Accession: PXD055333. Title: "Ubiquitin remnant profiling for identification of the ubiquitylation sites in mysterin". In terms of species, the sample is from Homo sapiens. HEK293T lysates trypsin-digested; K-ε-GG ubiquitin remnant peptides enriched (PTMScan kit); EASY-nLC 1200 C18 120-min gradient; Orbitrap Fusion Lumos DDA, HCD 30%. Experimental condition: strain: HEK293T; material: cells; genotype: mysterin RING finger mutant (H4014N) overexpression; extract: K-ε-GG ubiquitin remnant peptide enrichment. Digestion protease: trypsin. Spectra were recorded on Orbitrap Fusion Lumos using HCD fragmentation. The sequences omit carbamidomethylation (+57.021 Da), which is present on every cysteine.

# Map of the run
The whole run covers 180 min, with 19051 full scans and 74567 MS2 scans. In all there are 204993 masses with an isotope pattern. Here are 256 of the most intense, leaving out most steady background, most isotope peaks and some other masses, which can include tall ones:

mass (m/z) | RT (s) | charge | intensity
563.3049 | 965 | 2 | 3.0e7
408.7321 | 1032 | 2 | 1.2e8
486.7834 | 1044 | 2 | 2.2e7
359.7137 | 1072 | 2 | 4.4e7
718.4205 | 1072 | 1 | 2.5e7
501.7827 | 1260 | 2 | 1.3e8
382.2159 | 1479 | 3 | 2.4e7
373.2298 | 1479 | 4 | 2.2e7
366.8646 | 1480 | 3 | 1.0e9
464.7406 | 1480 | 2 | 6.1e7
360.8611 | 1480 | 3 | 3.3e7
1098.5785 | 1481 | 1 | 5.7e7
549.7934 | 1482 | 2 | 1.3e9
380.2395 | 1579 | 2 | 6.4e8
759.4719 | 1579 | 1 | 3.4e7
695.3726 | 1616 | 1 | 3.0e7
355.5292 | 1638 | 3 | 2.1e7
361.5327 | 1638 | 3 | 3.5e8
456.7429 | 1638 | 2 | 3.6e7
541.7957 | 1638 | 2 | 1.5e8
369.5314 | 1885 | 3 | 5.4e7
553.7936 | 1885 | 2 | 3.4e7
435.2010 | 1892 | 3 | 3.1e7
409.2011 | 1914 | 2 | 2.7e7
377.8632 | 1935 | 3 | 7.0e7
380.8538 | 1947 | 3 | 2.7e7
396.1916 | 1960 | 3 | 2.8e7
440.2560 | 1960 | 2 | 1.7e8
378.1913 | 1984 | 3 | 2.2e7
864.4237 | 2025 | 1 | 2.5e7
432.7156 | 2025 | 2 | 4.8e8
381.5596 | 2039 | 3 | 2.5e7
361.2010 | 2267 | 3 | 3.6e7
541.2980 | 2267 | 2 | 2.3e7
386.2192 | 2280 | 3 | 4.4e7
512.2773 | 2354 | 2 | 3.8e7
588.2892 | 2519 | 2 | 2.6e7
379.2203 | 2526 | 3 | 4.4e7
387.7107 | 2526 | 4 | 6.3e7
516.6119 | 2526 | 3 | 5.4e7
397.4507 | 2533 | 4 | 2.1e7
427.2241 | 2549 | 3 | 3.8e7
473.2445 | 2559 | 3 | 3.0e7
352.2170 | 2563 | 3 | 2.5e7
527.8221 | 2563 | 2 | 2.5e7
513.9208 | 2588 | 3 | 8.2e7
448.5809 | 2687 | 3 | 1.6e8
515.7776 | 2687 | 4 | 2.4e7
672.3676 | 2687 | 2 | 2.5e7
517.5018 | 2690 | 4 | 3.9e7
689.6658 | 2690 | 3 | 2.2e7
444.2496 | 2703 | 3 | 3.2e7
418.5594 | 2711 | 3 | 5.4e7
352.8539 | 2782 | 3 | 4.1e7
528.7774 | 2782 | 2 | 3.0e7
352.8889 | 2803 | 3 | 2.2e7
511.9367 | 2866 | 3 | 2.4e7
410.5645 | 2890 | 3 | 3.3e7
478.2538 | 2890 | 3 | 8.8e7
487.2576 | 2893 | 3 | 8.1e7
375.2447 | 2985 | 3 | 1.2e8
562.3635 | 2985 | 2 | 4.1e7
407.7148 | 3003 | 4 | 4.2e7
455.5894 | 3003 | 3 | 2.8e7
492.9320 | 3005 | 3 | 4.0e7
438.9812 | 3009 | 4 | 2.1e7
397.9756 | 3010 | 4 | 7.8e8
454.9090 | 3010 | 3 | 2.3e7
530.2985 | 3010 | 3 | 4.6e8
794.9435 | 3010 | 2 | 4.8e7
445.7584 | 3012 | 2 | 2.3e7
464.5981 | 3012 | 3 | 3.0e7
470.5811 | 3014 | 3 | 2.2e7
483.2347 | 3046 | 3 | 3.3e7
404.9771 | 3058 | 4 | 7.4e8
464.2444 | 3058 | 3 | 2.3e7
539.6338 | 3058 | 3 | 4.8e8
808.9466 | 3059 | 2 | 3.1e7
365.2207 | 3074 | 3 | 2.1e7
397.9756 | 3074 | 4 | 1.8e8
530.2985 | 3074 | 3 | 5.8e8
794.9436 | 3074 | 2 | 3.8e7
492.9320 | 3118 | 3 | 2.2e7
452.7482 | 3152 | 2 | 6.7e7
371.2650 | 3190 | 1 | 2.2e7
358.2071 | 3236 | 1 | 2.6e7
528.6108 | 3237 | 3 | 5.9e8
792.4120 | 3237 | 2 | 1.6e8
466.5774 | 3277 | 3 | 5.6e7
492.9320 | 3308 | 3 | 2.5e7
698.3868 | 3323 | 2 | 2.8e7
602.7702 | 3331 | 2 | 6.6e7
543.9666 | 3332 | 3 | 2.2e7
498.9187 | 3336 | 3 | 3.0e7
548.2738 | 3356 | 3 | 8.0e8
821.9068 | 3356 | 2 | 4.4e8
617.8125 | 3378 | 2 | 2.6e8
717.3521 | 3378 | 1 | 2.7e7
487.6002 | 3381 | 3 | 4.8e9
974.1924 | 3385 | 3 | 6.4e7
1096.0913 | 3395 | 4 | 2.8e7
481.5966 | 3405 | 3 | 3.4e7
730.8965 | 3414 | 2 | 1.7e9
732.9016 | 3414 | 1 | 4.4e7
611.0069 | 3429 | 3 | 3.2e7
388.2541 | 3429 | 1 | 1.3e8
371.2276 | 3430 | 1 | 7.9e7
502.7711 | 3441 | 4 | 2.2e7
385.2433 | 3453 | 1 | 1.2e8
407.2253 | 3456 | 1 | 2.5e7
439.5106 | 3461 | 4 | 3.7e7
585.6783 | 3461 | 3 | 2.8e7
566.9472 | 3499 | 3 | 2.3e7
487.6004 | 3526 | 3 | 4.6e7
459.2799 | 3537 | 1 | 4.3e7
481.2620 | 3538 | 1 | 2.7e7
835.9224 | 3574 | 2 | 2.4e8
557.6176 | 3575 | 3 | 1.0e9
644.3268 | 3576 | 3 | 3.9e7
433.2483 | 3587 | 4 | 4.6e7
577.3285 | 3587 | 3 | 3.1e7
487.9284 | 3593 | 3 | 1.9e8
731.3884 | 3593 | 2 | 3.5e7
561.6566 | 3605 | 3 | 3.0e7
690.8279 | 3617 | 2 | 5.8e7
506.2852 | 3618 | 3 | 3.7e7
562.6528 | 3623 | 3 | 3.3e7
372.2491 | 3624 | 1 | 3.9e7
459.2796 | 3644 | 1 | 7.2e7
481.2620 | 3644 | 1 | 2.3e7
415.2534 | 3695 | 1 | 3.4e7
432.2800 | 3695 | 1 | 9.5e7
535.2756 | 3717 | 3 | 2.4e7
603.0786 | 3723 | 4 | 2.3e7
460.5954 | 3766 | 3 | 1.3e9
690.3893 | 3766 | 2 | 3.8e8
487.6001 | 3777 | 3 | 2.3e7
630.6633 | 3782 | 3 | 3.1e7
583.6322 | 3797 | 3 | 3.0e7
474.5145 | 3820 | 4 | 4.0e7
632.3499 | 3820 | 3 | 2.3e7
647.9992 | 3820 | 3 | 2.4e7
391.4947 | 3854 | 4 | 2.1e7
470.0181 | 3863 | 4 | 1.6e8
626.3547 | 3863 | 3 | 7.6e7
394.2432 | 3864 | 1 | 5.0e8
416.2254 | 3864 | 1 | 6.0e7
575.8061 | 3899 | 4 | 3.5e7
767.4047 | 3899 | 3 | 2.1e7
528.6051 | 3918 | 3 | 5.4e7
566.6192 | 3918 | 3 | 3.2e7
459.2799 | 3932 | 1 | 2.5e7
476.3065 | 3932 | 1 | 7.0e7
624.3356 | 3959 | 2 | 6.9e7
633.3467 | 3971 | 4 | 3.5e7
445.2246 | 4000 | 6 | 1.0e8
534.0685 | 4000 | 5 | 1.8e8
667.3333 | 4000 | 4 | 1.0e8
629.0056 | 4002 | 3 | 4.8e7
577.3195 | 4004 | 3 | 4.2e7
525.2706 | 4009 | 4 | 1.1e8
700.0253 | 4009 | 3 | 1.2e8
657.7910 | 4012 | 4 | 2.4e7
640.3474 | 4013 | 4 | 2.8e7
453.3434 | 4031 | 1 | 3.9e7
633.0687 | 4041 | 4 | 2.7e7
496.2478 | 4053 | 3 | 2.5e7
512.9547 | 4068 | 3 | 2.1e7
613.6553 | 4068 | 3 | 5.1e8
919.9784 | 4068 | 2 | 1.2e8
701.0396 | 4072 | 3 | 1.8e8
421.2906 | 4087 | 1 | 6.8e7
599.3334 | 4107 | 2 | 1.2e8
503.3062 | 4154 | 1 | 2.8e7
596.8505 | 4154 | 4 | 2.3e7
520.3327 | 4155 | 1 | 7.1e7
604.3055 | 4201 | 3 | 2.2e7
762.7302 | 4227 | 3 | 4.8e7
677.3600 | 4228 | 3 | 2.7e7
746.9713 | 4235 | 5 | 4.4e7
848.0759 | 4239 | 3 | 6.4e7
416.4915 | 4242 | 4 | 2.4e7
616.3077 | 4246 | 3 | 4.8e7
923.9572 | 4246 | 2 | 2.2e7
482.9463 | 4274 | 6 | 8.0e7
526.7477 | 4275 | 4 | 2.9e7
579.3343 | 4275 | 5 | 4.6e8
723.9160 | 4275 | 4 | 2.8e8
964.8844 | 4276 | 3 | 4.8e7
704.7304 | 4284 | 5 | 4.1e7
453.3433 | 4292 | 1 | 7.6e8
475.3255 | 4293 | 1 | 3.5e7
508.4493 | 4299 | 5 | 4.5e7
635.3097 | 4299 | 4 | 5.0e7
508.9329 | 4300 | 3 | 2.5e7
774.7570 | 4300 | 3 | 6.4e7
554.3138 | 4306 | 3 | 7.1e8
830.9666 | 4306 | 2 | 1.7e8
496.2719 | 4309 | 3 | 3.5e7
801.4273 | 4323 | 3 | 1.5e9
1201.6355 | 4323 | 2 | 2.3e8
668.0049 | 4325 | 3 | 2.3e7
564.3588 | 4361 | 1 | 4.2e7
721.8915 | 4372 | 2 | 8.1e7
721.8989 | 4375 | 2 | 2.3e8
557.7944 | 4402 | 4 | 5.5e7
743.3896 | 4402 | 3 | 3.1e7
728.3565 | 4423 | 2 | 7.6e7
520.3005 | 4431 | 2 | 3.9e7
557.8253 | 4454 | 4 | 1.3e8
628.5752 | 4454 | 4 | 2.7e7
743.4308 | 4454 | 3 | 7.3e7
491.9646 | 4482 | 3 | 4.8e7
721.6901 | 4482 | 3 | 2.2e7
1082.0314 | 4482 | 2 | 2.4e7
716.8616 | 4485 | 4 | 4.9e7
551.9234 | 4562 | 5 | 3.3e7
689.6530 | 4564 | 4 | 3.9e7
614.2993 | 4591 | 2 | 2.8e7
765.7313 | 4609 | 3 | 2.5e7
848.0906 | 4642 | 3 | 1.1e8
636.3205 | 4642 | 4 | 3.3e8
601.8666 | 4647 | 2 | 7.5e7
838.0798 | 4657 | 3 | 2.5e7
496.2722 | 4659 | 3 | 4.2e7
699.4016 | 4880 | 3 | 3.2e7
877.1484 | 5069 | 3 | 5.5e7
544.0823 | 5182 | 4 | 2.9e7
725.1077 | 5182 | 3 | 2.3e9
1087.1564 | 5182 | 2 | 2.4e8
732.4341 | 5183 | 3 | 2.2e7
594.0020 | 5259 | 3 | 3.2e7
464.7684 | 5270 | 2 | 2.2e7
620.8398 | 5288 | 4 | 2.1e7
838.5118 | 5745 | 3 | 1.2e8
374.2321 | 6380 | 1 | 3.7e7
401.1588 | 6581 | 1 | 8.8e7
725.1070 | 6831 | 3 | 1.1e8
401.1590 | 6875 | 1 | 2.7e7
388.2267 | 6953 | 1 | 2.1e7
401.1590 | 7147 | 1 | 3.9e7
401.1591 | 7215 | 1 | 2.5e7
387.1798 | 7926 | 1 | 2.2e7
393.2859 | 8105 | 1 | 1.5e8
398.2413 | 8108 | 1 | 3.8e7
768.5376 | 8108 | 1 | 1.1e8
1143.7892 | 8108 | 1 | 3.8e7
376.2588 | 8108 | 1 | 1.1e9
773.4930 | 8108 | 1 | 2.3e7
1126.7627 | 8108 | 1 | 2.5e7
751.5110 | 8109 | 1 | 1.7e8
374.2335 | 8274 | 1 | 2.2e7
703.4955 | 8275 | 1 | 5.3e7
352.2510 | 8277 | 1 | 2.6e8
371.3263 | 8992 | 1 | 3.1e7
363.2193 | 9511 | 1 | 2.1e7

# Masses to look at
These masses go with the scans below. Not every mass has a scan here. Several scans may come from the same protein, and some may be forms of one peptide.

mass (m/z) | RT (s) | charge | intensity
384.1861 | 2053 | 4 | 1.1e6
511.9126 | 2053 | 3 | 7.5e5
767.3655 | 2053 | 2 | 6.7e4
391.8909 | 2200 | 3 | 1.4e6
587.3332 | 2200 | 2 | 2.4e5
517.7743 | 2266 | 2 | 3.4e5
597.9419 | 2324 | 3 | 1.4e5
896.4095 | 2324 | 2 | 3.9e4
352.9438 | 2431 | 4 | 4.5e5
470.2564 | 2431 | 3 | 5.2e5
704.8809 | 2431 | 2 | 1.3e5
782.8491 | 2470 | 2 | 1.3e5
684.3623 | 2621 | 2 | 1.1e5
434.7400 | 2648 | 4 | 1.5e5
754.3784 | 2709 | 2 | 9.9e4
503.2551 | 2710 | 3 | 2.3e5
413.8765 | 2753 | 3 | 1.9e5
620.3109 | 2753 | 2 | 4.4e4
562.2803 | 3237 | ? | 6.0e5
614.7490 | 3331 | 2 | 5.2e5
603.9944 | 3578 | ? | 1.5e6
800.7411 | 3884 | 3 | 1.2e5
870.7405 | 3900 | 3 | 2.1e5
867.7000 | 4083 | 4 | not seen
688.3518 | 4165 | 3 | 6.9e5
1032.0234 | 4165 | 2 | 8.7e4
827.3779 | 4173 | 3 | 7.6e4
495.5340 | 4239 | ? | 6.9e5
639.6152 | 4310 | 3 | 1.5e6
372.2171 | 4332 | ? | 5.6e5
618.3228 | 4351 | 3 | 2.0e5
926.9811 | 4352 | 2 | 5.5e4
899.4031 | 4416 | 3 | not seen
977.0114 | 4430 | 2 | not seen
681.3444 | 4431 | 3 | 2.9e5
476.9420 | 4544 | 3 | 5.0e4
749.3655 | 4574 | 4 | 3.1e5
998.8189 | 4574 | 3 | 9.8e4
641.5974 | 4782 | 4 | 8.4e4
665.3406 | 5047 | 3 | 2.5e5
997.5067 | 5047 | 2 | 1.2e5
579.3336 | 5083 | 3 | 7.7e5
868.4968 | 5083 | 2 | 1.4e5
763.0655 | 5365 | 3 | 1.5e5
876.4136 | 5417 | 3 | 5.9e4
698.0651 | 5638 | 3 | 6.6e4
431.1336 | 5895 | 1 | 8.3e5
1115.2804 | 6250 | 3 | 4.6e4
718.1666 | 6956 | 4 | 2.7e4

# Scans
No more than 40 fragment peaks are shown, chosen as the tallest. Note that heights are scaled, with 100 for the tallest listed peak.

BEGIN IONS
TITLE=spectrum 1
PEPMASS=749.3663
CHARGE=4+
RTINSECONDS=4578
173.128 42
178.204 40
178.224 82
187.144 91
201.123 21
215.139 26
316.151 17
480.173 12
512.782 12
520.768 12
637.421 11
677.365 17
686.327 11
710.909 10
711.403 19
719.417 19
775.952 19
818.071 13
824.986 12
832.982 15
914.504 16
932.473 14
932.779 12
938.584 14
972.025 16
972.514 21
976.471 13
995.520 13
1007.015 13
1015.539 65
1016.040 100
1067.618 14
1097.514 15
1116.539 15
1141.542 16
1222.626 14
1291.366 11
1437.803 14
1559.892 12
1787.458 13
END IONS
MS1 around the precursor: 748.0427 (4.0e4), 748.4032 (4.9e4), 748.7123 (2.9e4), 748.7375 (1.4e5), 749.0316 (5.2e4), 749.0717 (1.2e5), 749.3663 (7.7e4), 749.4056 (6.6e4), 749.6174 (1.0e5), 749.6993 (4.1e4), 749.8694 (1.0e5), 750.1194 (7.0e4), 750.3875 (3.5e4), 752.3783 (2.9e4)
Peaks accounted for: a(2) (173.13) | b(2) (201.12) | b(3) (316.15) | y(17)²⁺ (976.47) | y(18)²⁺ (1097.51) | y(9) (1116.54)
Likeliest peptide: SLDLDGLSK[GG]SSQGSEFLEEPDKLEEK
Estimated probability: 45%
Other possibilities: SLDLDGLSKSSQGSEFLEEPDKLEEK[GG] (10%); SLDLDGLSKSSQGSEFLEEPDK[GG]LEEK (5%); another sequence or form (40%)
The peaks do not settle the modification site.
Source protein: ORC ubiquitin ligase 1 (OBI1, Q5W0B1), if the peptide is right

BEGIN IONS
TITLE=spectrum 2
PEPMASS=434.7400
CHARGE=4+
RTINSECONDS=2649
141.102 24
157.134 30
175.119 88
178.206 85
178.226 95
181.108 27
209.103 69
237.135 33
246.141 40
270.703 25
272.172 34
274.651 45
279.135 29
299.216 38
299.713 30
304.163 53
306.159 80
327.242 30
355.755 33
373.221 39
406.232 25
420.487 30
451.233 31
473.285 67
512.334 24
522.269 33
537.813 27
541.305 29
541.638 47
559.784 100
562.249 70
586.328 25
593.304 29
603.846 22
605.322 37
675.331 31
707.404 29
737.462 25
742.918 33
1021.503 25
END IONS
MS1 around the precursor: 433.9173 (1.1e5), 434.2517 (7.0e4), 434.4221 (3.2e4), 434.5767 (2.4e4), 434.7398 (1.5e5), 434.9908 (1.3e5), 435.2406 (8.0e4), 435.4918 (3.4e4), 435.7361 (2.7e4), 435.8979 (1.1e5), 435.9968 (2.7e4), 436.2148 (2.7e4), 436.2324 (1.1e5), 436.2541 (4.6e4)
Peaks accounted for: y(1) (175.12) | a(2) (181.11) | b(2) (209.10) | y(3)²⁺ (274.65) | y(2) (306.16) | b(9)²⁺ (473.29) | y(4) (605.32)
Likeliest peptide: HASLIRPLGEGGK[GG]MR
Estimated probability: 99%
Source protein: Conserved oligomeric Golgi complex subunit 5 (COG5, Q9UP83)

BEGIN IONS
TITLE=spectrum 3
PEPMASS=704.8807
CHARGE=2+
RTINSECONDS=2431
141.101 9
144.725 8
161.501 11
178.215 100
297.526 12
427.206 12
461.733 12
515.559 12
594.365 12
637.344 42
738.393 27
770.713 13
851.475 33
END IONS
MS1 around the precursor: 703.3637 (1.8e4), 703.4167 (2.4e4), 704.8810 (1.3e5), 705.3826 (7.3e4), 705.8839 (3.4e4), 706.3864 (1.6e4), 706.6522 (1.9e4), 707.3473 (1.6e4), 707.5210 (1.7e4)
Peaks accounted for: y(3) (427.21) | y(5) (637.34) | y(6) (738.39) | y(7) (851.48)
Likeliest peptide: VTDK[GG]LTPIHDR
Estimated probability: 90%
Source protein: Proteasome subunit beta type-6 (PSMB6, P28072)

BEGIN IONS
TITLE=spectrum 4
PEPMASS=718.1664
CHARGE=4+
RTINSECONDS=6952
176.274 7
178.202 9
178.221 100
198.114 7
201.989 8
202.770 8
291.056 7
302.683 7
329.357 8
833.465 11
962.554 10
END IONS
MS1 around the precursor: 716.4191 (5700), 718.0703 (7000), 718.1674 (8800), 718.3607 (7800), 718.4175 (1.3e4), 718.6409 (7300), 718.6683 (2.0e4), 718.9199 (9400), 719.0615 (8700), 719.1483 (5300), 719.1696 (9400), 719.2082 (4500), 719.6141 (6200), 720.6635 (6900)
Peaks accounted for: b(7) (833.47) | y(17)²⁺ (962.55)
Likeliest peptide: KYISLLDLPLSLLHTQDVLFVLNSK
Estimated probability: 55%
Other possibilities: another sequence or form (45%)
Source protein: N-acetylglucosaminyl-phosphatidylinositol de-N-acetylase (PIGL, Q9Y2B2), if the peptide is right

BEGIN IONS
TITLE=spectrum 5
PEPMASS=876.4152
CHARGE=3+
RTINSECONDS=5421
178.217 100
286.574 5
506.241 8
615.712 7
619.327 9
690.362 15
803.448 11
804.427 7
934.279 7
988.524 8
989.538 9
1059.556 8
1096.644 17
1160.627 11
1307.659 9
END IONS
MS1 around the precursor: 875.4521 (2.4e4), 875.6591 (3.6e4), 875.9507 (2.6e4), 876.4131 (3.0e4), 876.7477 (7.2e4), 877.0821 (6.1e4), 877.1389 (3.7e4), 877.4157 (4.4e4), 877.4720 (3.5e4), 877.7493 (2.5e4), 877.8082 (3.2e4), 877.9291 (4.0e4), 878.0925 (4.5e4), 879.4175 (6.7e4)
Peaks accounted for: y(4) (506.24) | y(5) (619.33) | y(6) (690.36) | y(7) (803.45) | y(9) (988.52) | y(10) (1059.56) | y(11) (1160.63) | y(12) (1307.66)
Likeliest peptide: EGMTK[GG]EECLQFTANALALAMER
Estimated probability: 90%
Source protein: Proteasome subunit beta type-6 (PSMB6, P28072)

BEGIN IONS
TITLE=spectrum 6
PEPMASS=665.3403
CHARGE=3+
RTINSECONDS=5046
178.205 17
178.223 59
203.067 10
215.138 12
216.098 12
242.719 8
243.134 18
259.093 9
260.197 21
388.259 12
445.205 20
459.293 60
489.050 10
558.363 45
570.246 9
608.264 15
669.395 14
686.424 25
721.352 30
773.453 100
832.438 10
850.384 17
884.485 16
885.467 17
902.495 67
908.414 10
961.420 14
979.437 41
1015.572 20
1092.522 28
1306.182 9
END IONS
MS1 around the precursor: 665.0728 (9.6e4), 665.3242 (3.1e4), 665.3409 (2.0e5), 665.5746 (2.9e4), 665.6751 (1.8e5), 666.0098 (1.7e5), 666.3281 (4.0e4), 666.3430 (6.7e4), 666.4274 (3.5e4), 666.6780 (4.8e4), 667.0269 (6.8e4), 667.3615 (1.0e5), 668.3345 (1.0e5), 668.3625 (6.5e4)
Peaks accounted for: b(2) (203.07) | int IE-CO (215.14) | int SQ (216.10) | int IE (243.13) | int EE (259.09) | y(2) (260.20) | y(3) (388.26) | b(3) (445.21) | y(4) (459.29) | y(5) (558.36) | b(4) (608.26) | y(6)-NH3 (669.40) | y(6) (686.42) | b(5) (721.35) | y(7) (773.45) | y(8)-H2O (884.49) | y(8)-NH3 (885.47) | y(8) (902.50) | b(7)-H2O (961.42) | b(7) (979.44) | y(9) (1015.57) | b(8) (1092.52)
Likeliest peptide: SDK[GG]YIEELESQVAQLK
Estimated probability: 99%
Source protein: ORC ubiquitin ligase 1 (OBI1, Q5W0B1)

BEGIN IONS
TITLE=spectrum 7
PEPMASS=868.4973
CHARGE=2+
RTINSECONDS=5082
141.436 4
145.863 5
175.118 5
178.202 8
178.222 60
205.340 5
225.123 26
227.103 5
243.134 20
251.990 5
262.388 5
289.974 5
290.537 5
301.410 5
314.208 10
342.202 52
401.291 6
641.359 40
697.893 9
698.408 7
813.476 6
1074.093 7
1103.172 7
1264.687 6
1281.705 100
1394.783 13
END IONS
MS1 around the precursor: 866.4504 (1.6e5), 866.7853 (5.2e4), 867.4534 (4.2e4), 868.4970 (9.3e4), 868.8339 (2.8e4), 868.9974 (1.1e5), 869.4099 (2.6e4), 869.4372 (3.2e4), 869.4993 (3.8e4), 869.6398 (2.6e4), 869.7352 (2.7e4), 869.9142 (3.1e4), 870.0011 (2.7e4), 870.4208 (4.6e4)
Peaks accounted for: y(1) (175.12) | b(2)-H2O (225.12) | int PE (227.10) | b(2) (243.13) | a(3) (314.21) | b(3) (342.20) | y(3) (401.29) | y(9)²⁺ (641.36) | y(10)²⁺ (697.89) | y(6) (813.48) | y(9)-NH3 (1264.69) | y(9) (1281.71) | y(10) (1394.78)
Likeliest peptide: [Acetyl]-SLVIPEK[GG]FQHILR
Estimated probability: 99%
Source protein: Small ribosomal subunit protein uS13 (RPS18, P62269)

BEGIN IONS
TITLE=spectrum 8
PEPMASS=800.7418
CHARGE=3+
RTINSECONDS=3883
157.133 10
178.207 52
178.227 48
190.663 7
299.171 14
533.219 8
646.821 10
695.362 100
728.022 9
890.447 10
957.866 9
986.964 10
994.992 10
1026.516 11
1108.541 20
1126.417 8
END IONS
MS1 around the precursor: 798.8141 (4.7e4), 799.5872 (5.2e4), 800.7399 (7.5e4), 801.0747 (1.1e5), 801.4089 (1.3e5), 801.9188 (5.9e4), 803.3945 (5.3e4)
Peaks accounted for: a(2) (157.13) | b(3) (299.17) | y(8) (890.45) | y(16)²⁺ (994.99) | y(18)²⁺ (1108.54)
Likeliest peptide: AINLQMFHK[GG]AQNAESSLQQK
Estimated probability: 55%
Other possibilities: AINLQMFHKAQNAESSLQQK[GG] (5%); another sequence or form (40%)
The peaks do not settle the modification site.
Source protein: RUN and FYVE domain-containing protein 1 (RUFY1, Q96T51), if the peptide is right

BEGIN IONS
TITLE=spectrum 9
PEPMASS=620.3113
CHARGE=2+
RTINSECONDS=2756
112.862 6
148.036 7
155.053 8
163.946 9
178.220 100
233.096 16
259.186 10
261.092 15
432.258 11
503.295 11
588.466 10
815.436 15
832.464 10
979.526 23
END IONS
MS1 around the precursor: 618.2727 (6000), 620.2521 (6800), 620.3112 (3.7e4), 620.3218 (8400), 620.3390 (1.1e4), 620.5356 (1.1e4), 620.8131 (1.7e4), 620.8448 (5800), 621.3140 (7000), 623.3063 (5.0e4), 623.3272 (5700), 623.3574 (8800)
Peaks accounted for: a(2) (233.10) | b(2) (261.09) | y(4) (432.26) | y(5) (503.30) | y(7)-NH3 (815.44) | y(7) (832.46) | y(8) (979.53)
Likeliest peptide: MEFSK[GG]AAVSR
Estimated probability: 90%
Source protein: E3 ubiquitin-protein ligase BRE1B (RNF40, O75150)

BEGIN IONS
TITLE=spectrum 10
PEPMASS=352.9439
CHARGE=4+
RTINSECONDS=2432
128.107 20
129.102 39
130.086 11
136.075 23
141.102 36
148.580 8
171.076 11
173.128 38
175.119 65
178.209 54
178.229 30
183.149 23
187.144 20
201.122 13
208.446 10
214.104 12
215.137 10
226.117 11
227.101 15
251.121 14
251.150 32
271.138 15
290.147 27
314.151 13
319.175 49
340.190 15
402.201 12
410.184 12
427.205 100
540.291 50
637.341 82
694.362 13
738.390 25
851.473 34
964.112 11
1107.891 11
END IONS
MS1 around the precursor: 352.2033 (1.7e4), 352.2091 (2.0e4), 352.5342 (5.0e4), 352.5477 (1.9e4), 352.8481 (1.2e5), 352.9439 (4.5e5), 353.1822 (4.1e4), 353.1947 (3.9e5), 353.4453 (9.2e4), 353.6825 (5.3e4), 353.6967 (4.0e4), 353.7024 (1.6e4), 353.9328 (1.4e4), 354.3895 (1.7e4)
Same neutral mass as scan 3, at another charge and at about the same time. The peaks in common include that scan's y(3), y(5), y(6) and y(7).
Peaks accounted for: a(2) (173.13) | y(1) (175.12) | int LT-CO (187.14) | b(2) (201.12) | y(3)²⁺ (214.10) | int LT (215.14) | int IH (251.15) | b(4)-NH3²⁺ (271.14) | y(2) (290.15) | y(5)²⁺ (319.18) | y(3)-NH3 (410.18) | y(3) (427.21) | y(4) (540.29) | y(5) (637.34) | y(6) (738.39) | y(7) (851.47)
Likeliest peptide: VTDK[GG]LTPIHDR
Estimated probability: 99%
Source protein: Proteasome subunit beta type-6 (PSMB6, P28072)

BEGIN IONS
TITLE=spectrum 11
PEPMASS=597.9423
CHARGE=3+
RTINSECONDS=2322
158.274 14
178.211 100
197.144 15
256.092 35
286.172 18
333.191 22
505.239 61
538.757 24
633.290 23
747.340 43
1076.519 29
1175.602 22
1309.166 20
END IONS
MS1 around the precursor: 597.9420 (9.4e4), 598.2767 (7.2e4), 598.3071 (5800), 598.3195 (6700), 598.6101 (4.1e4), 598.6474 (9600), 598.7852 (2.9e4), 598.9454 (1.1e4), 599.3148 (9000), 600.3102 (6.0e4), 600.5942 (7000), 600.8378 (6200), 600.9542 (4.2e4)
Peaks accounted for: b(3)-H2O (256.09) | y(3) (333.19) | y(5) (505.24) | y(9)²⁺ (538.76) | y(6) (633.29) | y(7) (747.34) | y(9) (1076.52)
Likeliest peptide: GSEEDVVSK[GG]NQGDSAR
Estimated probability: 90%
Source protein: ORC ubiquitin ligase 1 (OBI1, Q5W0B1)

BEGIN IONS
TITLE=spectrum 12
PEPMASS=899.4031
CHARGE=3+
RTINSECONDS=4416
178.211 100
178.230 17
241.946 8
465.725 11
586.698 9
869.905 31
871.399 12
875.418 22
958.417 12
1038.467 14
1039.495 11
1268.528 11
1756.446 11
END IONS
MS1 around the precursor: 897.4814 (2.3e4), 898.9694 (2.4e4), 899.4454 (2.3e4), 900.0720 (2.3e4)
Peaks accounted for: y(15)²⁺ (869.91) | y(8) (875.42) | b(7) (958.42) | y(9) (1038.47) | y(11) (1268.53)
Likeliest peptide: TK[GG]GCFYSPPYLDDYGETDQGLR
Estimated probability: 60%
Other possibilities: another sequence or form (40%)
Source protein: E3 ubiquitin-protein ligase UBR2 (UBR2, Q8IWV8), if the peptide is right

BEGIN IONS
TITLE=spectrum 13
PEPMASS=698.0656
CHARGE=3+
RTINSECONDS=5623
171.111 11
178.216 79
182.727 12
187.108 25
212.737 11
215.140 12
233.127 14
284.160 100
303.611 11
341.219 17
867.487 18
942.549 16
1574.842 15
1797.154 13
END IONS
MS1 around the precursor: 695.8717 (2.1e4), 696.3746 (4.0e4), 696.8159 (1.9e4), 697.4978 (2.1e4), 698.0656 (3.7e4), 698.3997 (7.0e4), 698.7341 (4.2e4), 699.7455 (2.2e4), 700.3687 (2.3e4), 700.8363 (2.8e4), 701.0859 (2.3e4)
Peaks accounted for: int LG (171.11) | y(2) (187.11) | int TL (215.14) | y(3) (284.16) | b(3) (341.22) | b(8) (867.49)
Likeliest peptide: QVLLGDQIPK[GG]FAVATLPPA
Estimated probability: 60%
Other possibilities: another sequence or form (40%)
Source protein: Proteasome subunit beta type-6 (PSMB6, P28072), if the peptide is right

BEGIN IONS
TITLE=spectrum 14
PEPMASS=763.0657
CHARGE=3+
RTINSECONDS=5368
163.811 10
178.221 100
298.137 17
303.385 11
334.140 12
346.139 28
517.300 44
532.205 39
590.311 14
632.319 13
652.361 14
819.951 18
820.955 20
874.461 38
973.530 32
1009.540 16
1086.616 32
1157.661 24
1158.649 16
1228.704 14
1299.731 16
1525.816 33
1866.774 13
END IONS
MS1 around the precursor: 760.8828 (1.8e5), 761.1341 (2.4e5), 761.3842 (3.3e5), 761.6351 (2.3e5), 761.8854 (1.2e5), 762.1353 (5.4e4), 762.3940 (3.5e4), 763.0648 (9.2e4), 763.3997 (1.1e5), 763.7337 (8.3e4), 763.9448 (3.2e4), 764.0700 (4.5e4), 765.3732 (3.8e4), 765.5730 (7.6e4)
Peaks accounted for: int PEA (298.14) | int FAD (334.14) | b(3)-H2O (346.14) | y(5) (517.30) | b(5)-H2O (532.21) | y(6) (632.32) | y(15)²⁺ (819.95) | y(7) (874.46) | y(8) (973.53) | y(9) (1086.62) | y(10) (1157.66) | y(11) (1228.70) | y(12) (1299.73) | y(14) (1525.82)
Likeliest peptide: ESFADVLPEAAALVK[GG]DPSVSK
Estimated probability: 99%
Source protein: Regulation of nuclear pre-mRNA domain-containing protein 2 (RPRD2, Q5VT52)

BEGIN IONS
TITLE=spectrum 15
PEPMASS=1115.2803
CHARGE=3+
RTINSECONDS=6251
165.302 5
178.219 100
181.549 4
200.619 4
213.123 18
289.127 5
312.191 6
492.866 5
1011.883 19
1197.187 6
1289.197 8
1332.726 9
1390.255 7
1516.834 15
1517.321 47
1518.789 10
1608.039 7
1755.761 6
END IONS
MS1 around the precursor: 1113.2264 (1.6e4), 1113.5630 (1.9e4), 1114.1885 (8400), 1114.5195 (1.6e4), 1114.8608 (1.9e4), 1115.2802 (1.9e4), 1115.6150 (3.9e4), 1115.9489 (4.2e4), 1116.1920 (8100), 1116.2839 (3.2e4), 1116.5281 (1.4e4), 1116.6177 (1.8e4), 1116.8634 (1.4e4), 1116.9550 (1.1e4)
Peaks accounted for: b(2) (213.12) | b(3) (312.19) | y(22)²⁺ (1289.20) | y(23)²⁺ (1332.73) | y(27)²⁺ (1516.83)
Likeliest peptide: [Acetyl]-AVVPASLSGQDVGSFAYLTIK[GG]DRIPQILTK
Estimated probability: 55%
Other possibilities: another sequence or form (45%)
Source protein: Damage-control phosphatase ARMT1 (ARMT1, Q9H993), if the peptide is right

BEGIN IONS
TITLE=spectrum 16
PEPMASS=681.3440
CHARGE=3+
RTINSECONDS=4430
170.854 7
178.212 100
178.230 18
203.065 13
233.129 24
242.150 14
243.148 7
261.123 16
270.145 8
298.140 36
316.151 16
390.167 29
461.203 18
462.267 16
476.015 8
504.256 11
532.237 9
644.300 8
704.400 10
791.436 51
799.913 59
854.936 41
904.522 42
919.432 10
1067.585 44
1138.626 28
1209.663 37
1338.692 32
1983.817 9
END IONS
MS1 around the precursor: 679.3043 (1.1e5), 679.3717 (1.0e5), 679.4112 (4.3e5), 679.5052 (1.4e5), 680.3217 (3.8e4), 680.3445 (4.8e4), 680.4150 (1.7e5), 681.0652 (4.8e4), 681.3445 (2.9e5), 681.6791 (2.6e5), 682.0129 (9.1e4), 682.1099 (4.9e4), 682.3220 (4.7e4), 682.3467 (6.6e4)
Peaks accounted for: b(2) (203.07) | int PY-CO (233.13) | int LQ (242.15) | int PY (261.12) | b(3)-H2O (298.14) | b(3) (316.15) | int PYE (390.17) | int PYEA (461.20) | y(4) (462.27) | int PYEAA (532.24) | y(5) (704.40) | y(6) (791.44) | y(13)²⁺ (799.91) | y(14)-H2O²⁺ (854.94) | y(7) (904.52) | y(8) (1067.59) | y(9) (1138.63) | y(10) (1209.66) | y(11) (1338.69)
Likeliest peptide: DSLQPYEAAYLSK[GG]SLSR
Estimated probability: 99%
Source protein: Conserved oligomeric Golgi complex subunit 5 (COG5, Q9UP83)

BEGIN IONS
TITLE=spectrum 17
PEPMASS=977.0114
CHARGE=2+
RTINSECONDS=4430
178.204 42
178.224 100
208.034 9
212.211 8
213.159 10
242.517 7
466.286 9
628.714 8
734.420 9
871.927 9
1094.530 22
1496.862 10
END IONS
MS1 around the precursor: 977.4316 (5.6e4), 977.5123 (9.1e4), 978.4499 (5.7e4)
Peaks accounted for: b(2) (213.16) | y(8) (1094.53)
Likeliest peptide: IVILEYQPSK[GG]NMFEK
Estimated probability: 50%
Other possibilities: IVILEYQPSKNMFEK[GG] (5%); another sequence or form (45%)
The peaks do not settle the modification site.
Source protein: Splicing factor 3B subunit 3 (SF3B3, Q15393), if the peptide is right

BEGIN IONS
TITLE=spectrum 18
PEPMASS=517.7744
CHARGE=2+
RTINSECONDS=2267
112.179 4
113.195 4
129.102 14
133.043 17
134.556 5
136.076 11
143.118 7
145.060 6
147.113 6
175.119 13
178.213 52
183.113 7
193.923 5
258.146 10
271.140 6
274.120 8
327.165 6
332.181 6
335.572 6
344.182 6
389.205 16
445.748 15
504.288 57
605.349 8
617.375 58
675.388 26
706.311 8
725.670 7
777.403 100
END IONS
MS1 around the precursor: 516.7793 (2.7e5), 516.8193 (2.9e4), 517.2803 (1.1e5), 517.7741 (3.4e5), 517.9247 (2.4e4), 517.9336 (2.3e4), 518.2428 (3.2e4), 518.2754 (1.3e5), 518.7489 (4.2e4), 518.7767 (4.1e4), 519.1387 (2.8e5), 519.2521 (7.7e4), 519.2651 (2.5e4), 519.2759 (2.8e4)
Peaks accounted for: immonium C(cam) (133.04) | b(2) (145.06) | y(1) (175.12) | b(3) (258.15) | int LC (274.12) | y(5)²⁺ (389.21) | y(6)²⁺ (445.75) | y(3) (504.29) | y(4) (617.38) | y(5) (777.40)
Likeliest peptide: SGLCLSK[GG]R
Estimated probability: 99%
Source protein: ORC ubiquitin ligase 1 (OBI1, Q5W0B1)

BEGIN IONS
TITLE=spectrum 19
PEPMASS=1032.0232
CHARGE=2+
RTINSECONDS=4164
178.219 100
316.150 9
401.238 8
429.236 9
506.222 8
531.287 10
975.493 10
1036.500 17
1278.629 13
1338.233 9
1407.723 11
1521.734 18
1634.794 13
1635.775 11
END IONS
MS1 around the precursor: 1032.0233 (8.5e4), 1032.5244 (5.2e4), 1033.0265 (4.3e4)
Peaks accounted for: int TDV (316.15) | a(4) (401.24) | b(4) (429.24) | int NYVE (506.22) | y(4) (531.29) | y(15)²⁺ (975.49) | y(8) (1036.50) | y(9) (1278.63) | y(11) (1521.73) | y(12) (1634.79)
Likeliest peptide: ITDVLDQK[GG]NYVEELNR
Estimated probability: 90%
Source protein: RUN and FYVE domain-containing protein 1 (RUFY1, Q96T51)

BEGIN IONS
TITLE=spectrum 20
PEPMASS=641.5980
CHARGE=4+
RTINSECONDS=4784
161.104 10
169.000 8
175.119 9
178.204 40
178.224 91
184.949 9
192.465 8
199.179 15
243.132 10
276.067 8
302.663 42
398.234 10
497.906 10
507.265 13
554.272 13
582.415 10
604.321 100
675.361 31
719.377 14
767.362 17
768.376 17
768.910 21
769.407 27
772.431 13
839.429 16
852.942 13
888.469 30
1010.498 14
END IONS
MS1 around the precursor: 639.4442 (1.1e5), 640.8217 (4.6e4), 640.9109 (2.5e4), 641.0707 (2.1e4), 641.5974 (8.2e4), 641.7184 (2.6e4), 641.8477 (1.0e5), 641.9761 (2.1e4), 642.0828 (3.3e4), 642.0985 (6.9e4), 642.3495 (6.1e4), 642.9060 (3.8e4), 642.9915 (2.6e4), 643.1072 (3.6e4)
Peaks accounted for: y(1) (175.12) | b(2) (243.13) | y(5)²⁺ (302.66) | y(4) (507.27) | y(5) (604.32) | y(6) (675.36) | b(11)²⁺ (719.38) | b(12)²⁺ (768.91) | b(12)²⁺ 13C (769.41) | b(14)²⁺ (852.94) | b(15)²⁺ (888.47)
Likeliest peptide: LEFLHK[GG]TPVEEVPAAIAPFQGR
Estimated probability: 90%
Source protein: Splicing factor 3B subunit 3 (SF3B3, Q15393)

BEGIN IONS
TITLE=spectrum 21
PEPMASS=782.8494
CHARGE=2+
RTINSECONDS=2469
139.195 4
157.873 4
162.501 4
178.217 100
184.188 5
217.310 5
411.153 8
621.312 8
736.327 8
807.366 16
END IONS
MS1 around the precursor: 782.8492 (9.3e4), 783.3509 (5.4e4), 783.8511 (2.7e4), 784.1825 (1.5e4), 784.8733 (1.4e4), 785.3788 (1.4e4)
Peaks accounted for: b(4)-H2O (411.15) | y(5) (621.31) | y(6) (736.33) | y(7) (807.37)
Likeliest peptide: [Gln->pyro-Glu]-QESTSK[GG]ADLNCSK
Estimated probability: 90%
Source protein: ORC ubiquitin ligase 1 (OBI1, Q5W0B1)

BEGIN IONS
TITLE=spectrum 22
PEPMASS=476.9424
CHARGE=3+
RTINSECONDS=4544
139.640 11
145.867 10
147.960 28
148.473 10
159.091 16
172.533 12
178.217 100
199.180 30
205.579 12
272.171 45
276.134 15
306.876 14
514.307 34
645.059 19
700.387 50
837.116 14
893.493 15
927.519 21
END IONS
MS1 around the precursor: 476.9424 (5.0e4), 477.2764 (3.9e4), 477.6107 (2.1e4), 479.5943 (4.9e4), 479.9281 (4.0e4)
Peaks accounted for: immonium W (159.09) | a(2) (199.18) | y(2) (272.17) | int FQ (276.13) | y(3) (514.31) | y(4) (700.39) | y(6) (927.52)
Likeliest peptide: LLFQNLWK[GG]PR
Estimated probability: 90%
Source protein: Eukaryotic translation initiation factor 4E type 2 (EIF4E2, O60573)

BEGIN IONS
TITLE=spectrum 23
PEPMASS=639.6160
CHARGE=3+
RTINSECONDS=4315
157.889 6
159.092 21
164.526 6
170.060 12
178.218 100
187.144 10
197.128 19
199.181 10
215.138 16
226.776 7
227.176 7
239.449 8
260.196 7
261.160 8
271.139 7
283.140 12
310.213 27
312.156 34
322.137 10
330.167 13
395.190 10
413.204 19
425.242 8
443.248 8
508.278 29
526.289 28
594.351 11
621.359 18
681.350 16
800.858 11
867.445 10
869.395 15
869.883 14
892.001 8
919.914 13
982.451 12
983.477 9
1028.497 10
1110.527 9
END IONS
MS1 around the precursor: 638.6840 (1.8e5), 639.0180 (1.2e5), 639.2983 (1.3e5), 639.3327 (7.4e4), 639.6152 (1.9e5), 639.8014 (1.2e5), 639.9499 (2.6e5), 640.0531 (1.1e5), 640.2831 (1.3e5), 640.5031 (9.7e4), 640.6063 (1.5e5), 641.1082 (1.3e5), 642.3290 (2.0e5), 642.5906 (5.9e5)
Peaks accounted for: immonium W (159.09) | y(2) (260.20) | y(5) (681.35) | y(7) (982.45) | y(9) (1110.53)
Likeliest peptide: WMSK[GG]CGADWEEYIK
Estimated probability: 90%
Source protein: Damage-control phosphatase ARMT1 (ARMT1, Q9H993)

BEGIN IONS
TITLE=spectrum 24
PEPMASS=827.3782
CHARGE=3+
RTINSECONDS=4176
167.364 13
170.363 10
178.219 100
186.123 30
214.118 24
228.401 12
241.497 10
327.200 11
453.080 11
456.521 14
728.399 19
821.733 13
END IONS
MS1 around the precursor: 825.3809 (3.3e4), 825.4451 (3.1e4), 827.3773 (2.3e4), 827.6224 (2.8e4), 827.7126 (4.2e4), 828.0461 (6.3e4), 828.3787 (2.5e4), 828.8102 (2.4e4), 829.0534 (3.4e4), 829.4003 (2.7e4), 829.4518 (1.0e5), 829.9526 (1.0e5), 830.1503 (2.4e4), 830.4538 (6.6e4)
Peaks accounted for: a(2) (186.12) | b(2) (214.12) | b(3) (327.20) | y(5) (728.40)
Likeliest peptide: NVIDGDLCEQFNSMEPNK[GG]QK
Estimated probability: 55%
Other possibilities: another sequence or form (45%)
Source protein: Splicing factor 3B subunit 3 (SF3B3, Q15393), if the peptide is right

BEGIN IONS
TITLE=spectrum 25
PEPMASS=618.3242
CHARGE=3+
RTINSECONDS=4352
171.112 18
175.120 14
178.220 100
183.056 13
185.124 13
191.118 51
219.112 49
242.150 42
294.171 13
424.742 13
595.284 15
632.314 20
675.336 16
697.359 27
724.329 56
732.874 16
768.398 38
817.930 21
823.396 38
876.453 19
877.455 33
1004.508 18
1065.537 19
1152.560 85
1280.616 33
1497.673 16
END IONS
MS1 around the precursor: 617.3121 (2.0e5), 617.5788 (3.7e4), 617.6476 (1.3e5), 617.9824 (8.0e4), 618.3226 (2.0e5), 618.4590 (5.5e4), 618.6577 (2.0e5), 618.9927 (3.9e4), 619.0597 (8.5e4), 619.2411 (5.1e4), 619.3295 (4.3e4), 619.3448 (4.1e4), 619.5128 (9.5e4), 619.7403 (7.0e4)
Peaks accounted for: int AV (171.11) | y(1) (175.12) | a(2) (191.12) | b(2) (219.11) | int LQ (242.15) | y(4) (595.28) | y(10)²⁺ (697.36) | y(5) (724.33) | y(11)²⁺ (732.87) | y(12)²⁺ (768.40) | y(13)²⁺ (817.93) | y(6) (823.40) | y(7) (1065.54) | y(8) (1152.56) | y(9) (1280.62)
Likeliest peptide: FAVAALQSK[GG]VEQYER
Estimated probability: 99%
Source protein: ORC ubiquitin ligase 1 (OBI1, Q5W0B1)

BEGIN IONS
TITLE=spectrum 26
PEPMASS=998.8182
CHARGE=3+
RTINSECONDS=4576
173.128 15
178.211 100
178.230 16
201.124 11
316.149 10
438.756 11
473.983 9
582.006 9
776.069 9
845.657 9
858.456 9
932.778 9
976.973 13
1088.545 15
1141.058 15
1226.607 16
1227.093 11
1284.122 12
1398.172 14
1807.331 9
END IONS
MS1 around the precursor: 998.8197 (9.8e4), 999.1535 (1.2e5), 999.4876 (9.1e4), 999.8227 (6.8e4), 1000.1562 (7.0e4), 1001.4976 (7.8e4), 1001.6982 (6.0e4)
Peaks accounted for: a(2) (173.13) | b(2) (201.12) | b(3) (316.15) | y(7) (858.46) | y(18)-H2O²⁺ (1088.55) | y(19)²⁺ (1141.06)
Likeliest peptide: SLDLDGLSK[GG]SSQGSEFLEEPDKLEEK
Estimated probability: 60%
Other possibilities: another sequence or form (40%)
Source protein: ORC ubiquitin ligase 1 (OBI1, Q5W0B1), if the peptide is right

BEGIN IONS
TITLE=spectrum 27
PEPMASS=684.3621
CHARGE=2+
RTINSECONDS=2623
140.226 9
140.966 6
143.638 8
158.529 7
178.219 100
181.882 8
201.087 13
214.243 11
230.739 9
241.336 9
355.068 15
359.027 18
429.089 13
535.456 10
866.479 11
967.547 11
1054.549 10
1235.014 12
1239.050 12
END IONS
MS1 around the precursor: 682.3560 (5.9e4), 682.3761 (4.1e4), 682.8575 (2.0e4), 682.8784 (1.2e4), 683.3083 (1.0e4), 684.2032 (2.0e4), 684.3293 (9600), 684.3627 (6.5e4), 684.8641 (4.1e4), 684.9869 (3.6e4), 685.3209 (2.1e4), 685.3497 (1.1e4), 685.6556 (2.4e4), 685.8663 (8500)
Peaks accounted for: b(2) (201.09) | y(6) (866.48) | y(8) (1054.55)
Likeliest peptide: EALSTTFK[GG]TQK
Estimated probability: 80%
Other possibilities: EALSTTFKTQK[GG] (5%)
The peaks do not settle the modification site.
Source protein: Regulation of nuclear pre-mRNA domain-containing protein 2 (RPRD2, Q5VT52)

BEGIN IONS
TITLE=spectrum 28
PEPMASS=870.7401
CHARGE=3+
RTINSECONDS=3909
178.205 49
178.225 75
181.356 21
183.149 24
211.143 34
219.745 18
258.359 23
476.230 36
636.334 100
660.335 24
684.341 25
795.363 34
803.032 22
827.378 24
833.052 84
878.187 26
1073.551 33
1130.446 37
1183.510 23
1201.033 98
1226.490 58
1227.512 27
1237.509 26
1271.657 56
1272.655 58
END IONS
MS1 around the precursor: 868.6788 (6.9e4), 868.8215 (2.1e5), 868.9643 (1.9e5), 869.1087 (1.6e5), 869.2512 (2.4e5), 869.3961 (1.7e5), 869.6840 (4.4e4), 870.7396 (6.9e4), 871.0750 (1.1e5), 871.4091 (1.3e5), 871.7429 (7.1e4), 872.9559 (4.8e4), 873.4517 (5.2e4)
Peaks accounted for: a(2) (183.15) | b(2) (211.14) | y(3) (476.23) | y(10)²⁺ (636.33) | y(5) (660.34) | y(21)³⁺ (833.05) | y(8) (1073.55) | y(10) (1271.66) | y(10) 13C (1272.66)
Likeliest peptide: LPPNTNDEVDEDPTGNK[GG]ALWDR
Estimated probability: 60%
Other possibilities: another sequence or form (40%)
Source protein: Splicing factor 3B subunit 3 (SF3B3, Q15393), if the peptide is right

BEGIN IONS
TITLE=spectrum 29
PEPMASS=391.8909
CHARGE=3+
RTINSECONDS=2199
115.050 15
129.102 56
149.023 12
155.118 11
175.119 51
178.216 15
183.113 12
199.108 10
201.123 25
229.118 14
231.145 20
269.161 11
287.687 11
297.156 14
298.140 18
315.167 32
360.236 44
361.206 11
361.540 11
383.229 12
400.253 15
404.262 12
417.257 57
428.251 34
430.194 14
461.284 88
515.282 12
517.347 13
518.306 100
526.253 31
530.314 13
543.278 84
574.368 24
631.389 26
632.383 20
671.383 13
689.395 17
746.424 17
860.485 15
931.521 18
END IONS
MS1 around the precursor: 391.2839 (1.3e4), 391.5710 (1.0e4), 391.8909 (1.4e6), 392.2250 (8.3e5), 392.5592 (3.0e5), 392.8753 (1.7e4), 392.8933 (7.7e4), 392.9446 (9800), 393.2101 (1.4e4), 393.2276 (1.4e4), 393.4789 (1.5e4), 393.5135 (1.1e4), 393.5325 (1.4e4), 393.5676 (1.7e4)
Peaks accounted for: y(1) (175.12) | b(2)-NH3 (183.11) | int DI-CO (201.12) | int DI (229.12) | b(3)-H2O (297.16) | b(3)-NH3 (298.14) | b(3) (315.17) | a(4) (400.25) | y(2) (417.26) | b(4) (428.25) | a(5) (515.28) | y(3) (518.31) | b(5)-NH3 (526.25) | b(5) (543.28) | y(4) (631.39) | y(5) (746.42)
Likeliest peptide: KADIDLTK[GG]R
Estimated probability: 99%
Source protein: Small ribosomal subunit protein uS13 (RPS18, P62269)

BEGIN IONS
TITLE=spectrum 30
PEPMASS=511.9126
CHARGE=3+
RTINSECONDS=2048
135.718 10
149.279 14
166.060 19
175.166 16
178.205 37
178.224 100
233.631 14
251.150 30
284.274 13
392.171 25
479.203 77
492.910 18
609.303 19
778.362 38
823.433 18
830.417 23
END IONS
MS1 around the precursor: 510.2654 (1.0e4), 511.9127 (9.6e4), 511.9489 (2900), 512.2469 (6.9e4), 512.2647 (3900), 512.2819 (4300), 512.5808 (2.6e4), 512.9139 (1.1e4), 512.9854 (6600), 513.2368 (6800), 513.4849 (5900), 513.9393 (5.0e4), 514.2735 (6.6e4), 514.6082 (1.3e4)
Peaks accounted for: b(2) (251.15) | y(3) (392.17) | y(4) (479.20) | b(5) (609.30) | y(6) (778.36)
Likeliest peptide: IHQETFGK[GG]SGCR
Estimated probability: 90%
Source protein: Splicing factor 3B subunit 3 (SF3B3, Q15393)

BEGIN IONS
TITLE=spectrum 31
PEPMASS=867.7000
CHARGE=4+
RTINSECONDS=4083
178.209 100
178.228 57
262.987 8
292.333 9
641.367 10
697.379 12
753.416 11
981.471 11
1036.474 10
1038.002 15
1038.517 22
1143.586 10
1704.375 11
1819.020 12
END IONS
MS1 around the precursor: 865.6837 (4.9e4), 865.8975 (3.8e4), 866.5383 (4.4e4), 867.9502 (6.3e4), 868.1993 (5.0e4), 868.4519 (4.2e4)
Peaks accounted for: b(13)²⁺ (753.42) | y(16)²⁺ (981.47) | y(17)²⁺ (1038.00) | b(20)²⁺ (1143.59)
Likeliest peptide: KFVIHPESNNLIIIETDHNAYTEATK[GG]AQR picked at isotope +1
Estimated probability: 55%
Other possibilities: another sequence or form (45%)
Source protein: Splicing factor 3B subunit 3 (SF3B3, Q15393), if the peptide is right

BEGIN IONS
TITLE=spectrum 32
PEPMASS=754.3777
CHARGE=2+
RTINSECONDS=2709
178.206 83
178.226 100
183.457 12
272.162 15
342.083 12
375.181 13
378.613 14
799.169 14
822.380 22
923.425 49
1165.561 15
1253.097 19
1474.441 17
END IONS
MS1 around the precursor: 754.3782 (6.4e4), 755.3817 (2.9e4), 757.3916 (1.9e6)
Peaks accounted for: b(3) (272.16) | y(6) (822.38) | y(7) (923.43) | y(8) (1165.56)
Likeliest peptide: SALAK[GG]TFQDEQR
Estimated probability: 90%
Source protein: Ubiquitin carboxyl-terminal hydrolase 54 (USP54, Q70EL1)

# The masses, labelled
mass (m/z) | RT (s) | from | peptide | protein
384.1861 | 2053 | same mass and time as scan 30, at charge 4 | IHQETFGK[GG]SGCR | SF3B3
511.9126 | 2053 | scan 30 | IHQETFGK[GG]SGCR | SF3B3
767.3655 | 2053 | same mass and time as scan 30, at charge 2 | IHQETFGK[GG]SGCR | SF3B3
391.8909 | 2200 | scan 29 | KADIDLTK[GG]R | RPS18
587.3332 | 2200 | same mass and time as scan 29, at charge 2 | KADIDLTK[GG]R | RPS18
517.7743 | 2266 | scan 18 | SGLCLSK[GG]R | OBI1
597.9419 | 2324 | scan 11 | GSEEDVVSK[GG]NQGDSAR | OBI1
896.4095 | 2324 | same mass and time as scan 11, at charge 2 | GSEEDVVSK[GG]NQGDSAR | OBI1
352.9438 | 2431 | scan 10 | VTDK[GG]LTPIHDR | PSMB6
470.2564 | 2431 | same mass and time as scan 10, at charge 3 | VTDK[GG]LTPIHDR | PSMB6
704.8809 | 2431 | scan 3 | VTDK[GG]LTPIHDR | PSMB6
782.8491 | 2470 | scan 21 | [Gln->pyro-Glu]-QESTSK[GG]ADLNCSK | OBI1
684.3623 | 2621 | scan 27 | EALSTTFK[GG]TQK (site uncertain) | RPRD2
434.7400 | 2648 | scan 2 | HASLIRPLGEGGK[GG]MR | COG5
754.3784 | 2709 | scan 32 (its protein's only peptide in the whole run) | SALAK[GG]TFQDEQR | USP54 (rests on one peptide)
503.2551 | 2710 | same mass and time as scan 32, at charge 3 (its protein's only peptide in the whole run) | SALAK[GG]TFQDEQR | USP54 (rests on one peptide)
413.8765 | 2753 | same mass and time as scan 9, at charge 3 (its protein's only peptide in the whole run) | MEFSK[GG]AAVSR | RNF40 (rests on one peptide)
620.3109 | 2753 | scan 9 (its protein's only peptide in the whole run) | MEFSK[GG]AAVSR | RNF40 (rests on one peptide)
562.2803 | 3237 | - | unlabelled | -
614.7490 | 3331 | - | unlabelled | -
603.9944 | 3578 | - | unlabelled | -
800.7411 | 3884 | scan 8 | AINLQMFHK[GG]AQNAESSLQQK (uncertain) | RUFY1, if the peptide is right
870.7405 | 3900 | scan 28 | LPPNTNDEVDEDPTGNK[GG]ALWDR (uncertain) | SF3B3, if the peptide is right
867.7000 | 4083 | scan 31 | KFVIHPESNNLIIIETDHNAYTEATK[GG]AQR picked at isotope +1 (uncertain) | SF3B3, if the peptide is right
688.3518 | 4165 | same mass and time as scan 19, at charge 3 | ITDVLDQK[GG]NYVEELNR | RUFY1
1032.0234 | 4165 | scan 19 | ITDVLDQK[GG]NYVEELNR | RUFY1
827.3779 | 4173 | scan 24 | NVIDGDLCEQFNSMEPNK[GG]QK (uncertain) | SF3B3, if the peptide is right
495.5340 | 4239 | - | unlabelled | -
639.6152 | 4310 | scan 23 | WMSK[GG]CGADWEEYIK | ARMT1
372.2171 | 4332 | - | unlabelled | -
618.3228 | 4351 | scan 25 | FAVAALQSK[GG]VEQYER | OBI1
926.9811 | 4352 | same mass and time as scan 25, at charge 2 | FAVAALQSK[GG]VEQYER | OBI1
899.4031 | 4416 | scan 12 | TK[GG]GCFYSPPYLDDYGETDQGLR (uncertain) | UBR2, if the peptide is right
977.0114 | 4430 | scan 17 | IVILEYQPSK[GG]NMFEK (uncertain) | SF3B3, if the peptide is right
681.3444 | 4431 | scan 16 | DSLQPYEAAYLSK[GG]SLSR | COG5
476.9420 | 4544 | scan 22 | LLFQNLWK[GG]PR | EIF4E2
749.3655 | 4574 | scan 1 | SLDLDGLSK[GG]SSQGSEFLEEPDKLEEK (only a guess) | OBI1, if the peptide is right
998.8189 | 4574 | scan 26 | SLDLDGLSK[GG]SSQGSEFLEEPDKLEEK (uncertain) | OBI1, if the peptide is right
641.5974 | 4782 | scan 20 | LEFLHK[GG]TPVEEVPAAIAPFQGR | SF3B3
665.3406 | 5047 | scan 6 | SDK[GG]YIEELESQVAQLK | OBI1
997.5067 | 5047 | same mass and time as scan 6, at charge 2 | SDK[GG]YIEELESQVAQLK | OBI1
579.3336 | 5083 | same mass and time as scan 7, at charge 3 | [Acetyl]-SLVIPEK[GG]FQHILR | RPS18
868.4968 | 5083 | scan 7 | [Acetyl]-SLVIPEK[GG]FQHILR | RPS18
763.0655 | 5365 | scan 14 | ESFADVLPEAAALVK[GG]DPSVSK | RPRD2
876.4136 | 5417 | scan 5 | EGMTK[GG]EECLQFTANALALAMER | PSMB6
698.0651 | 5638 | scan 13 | QVLLGDQIPK[GG]FAVATLPPA (uncertain) | PSMB6, if the peptide is right
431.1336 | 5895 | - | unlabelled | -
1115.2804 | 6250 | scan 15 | [Acetyl]-AVVPASLSGQDVGSFAYLTIK[GG]DRIPQILTK (uncertain) | ARMT1, if the peptide is right
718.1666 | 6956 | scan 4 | KYISLLDLPLSLLHTQDVLFVLNSK (uncertain) | PIGL, if the peptide is right

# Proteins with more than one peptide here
- Scans 2 and 16: 2 peptides of Conserved oligomeric Golgi complex subunit 5 (COG5, Q9UP83). These scans cover residues 476-492 and 707-721 of its 860 residues.
- Scans 3, 5 and 10: 2 peptides of Proteasome subunit beta type-6 (PSMB6, P28072). These scans cover residues 64-74 and 179-200 of its 239 residues. Scan 13 may belong here too.
- Scans 6, 11, 18, 21 and 25: 5 peptides of ORC ubiquitin ligase 1 (OBI1, Q5W0B1). These scans cover residues 217-231, 243-258, 284-299, 328-340 and 503-510 of its 726 residues. Scans 1 and 26 may belong here too.
- Scans 7 and 29: 2 peptides of Small ribosomal subunit protein uS13 (RPS18, P62269). These scans cover residues 2-14 and 47-55 of its 152 residues.
- Scans 14 and 27: 2 peptides of Regulation of nuclear pre-mRNA domain-containing protein 2 (RPRD2, Q5VT52). These scans cover residues 98-118 and 143-153 of its 1461 residues.
- Scans 20 and 30: 2 peptides of Splicing factor 3B subunit 3 (SF3B3, Q15393). These scans cover residues 102-113 and 937-958 of its 1217 residues. Scans 17, 24, 28 and 31 may belong here too.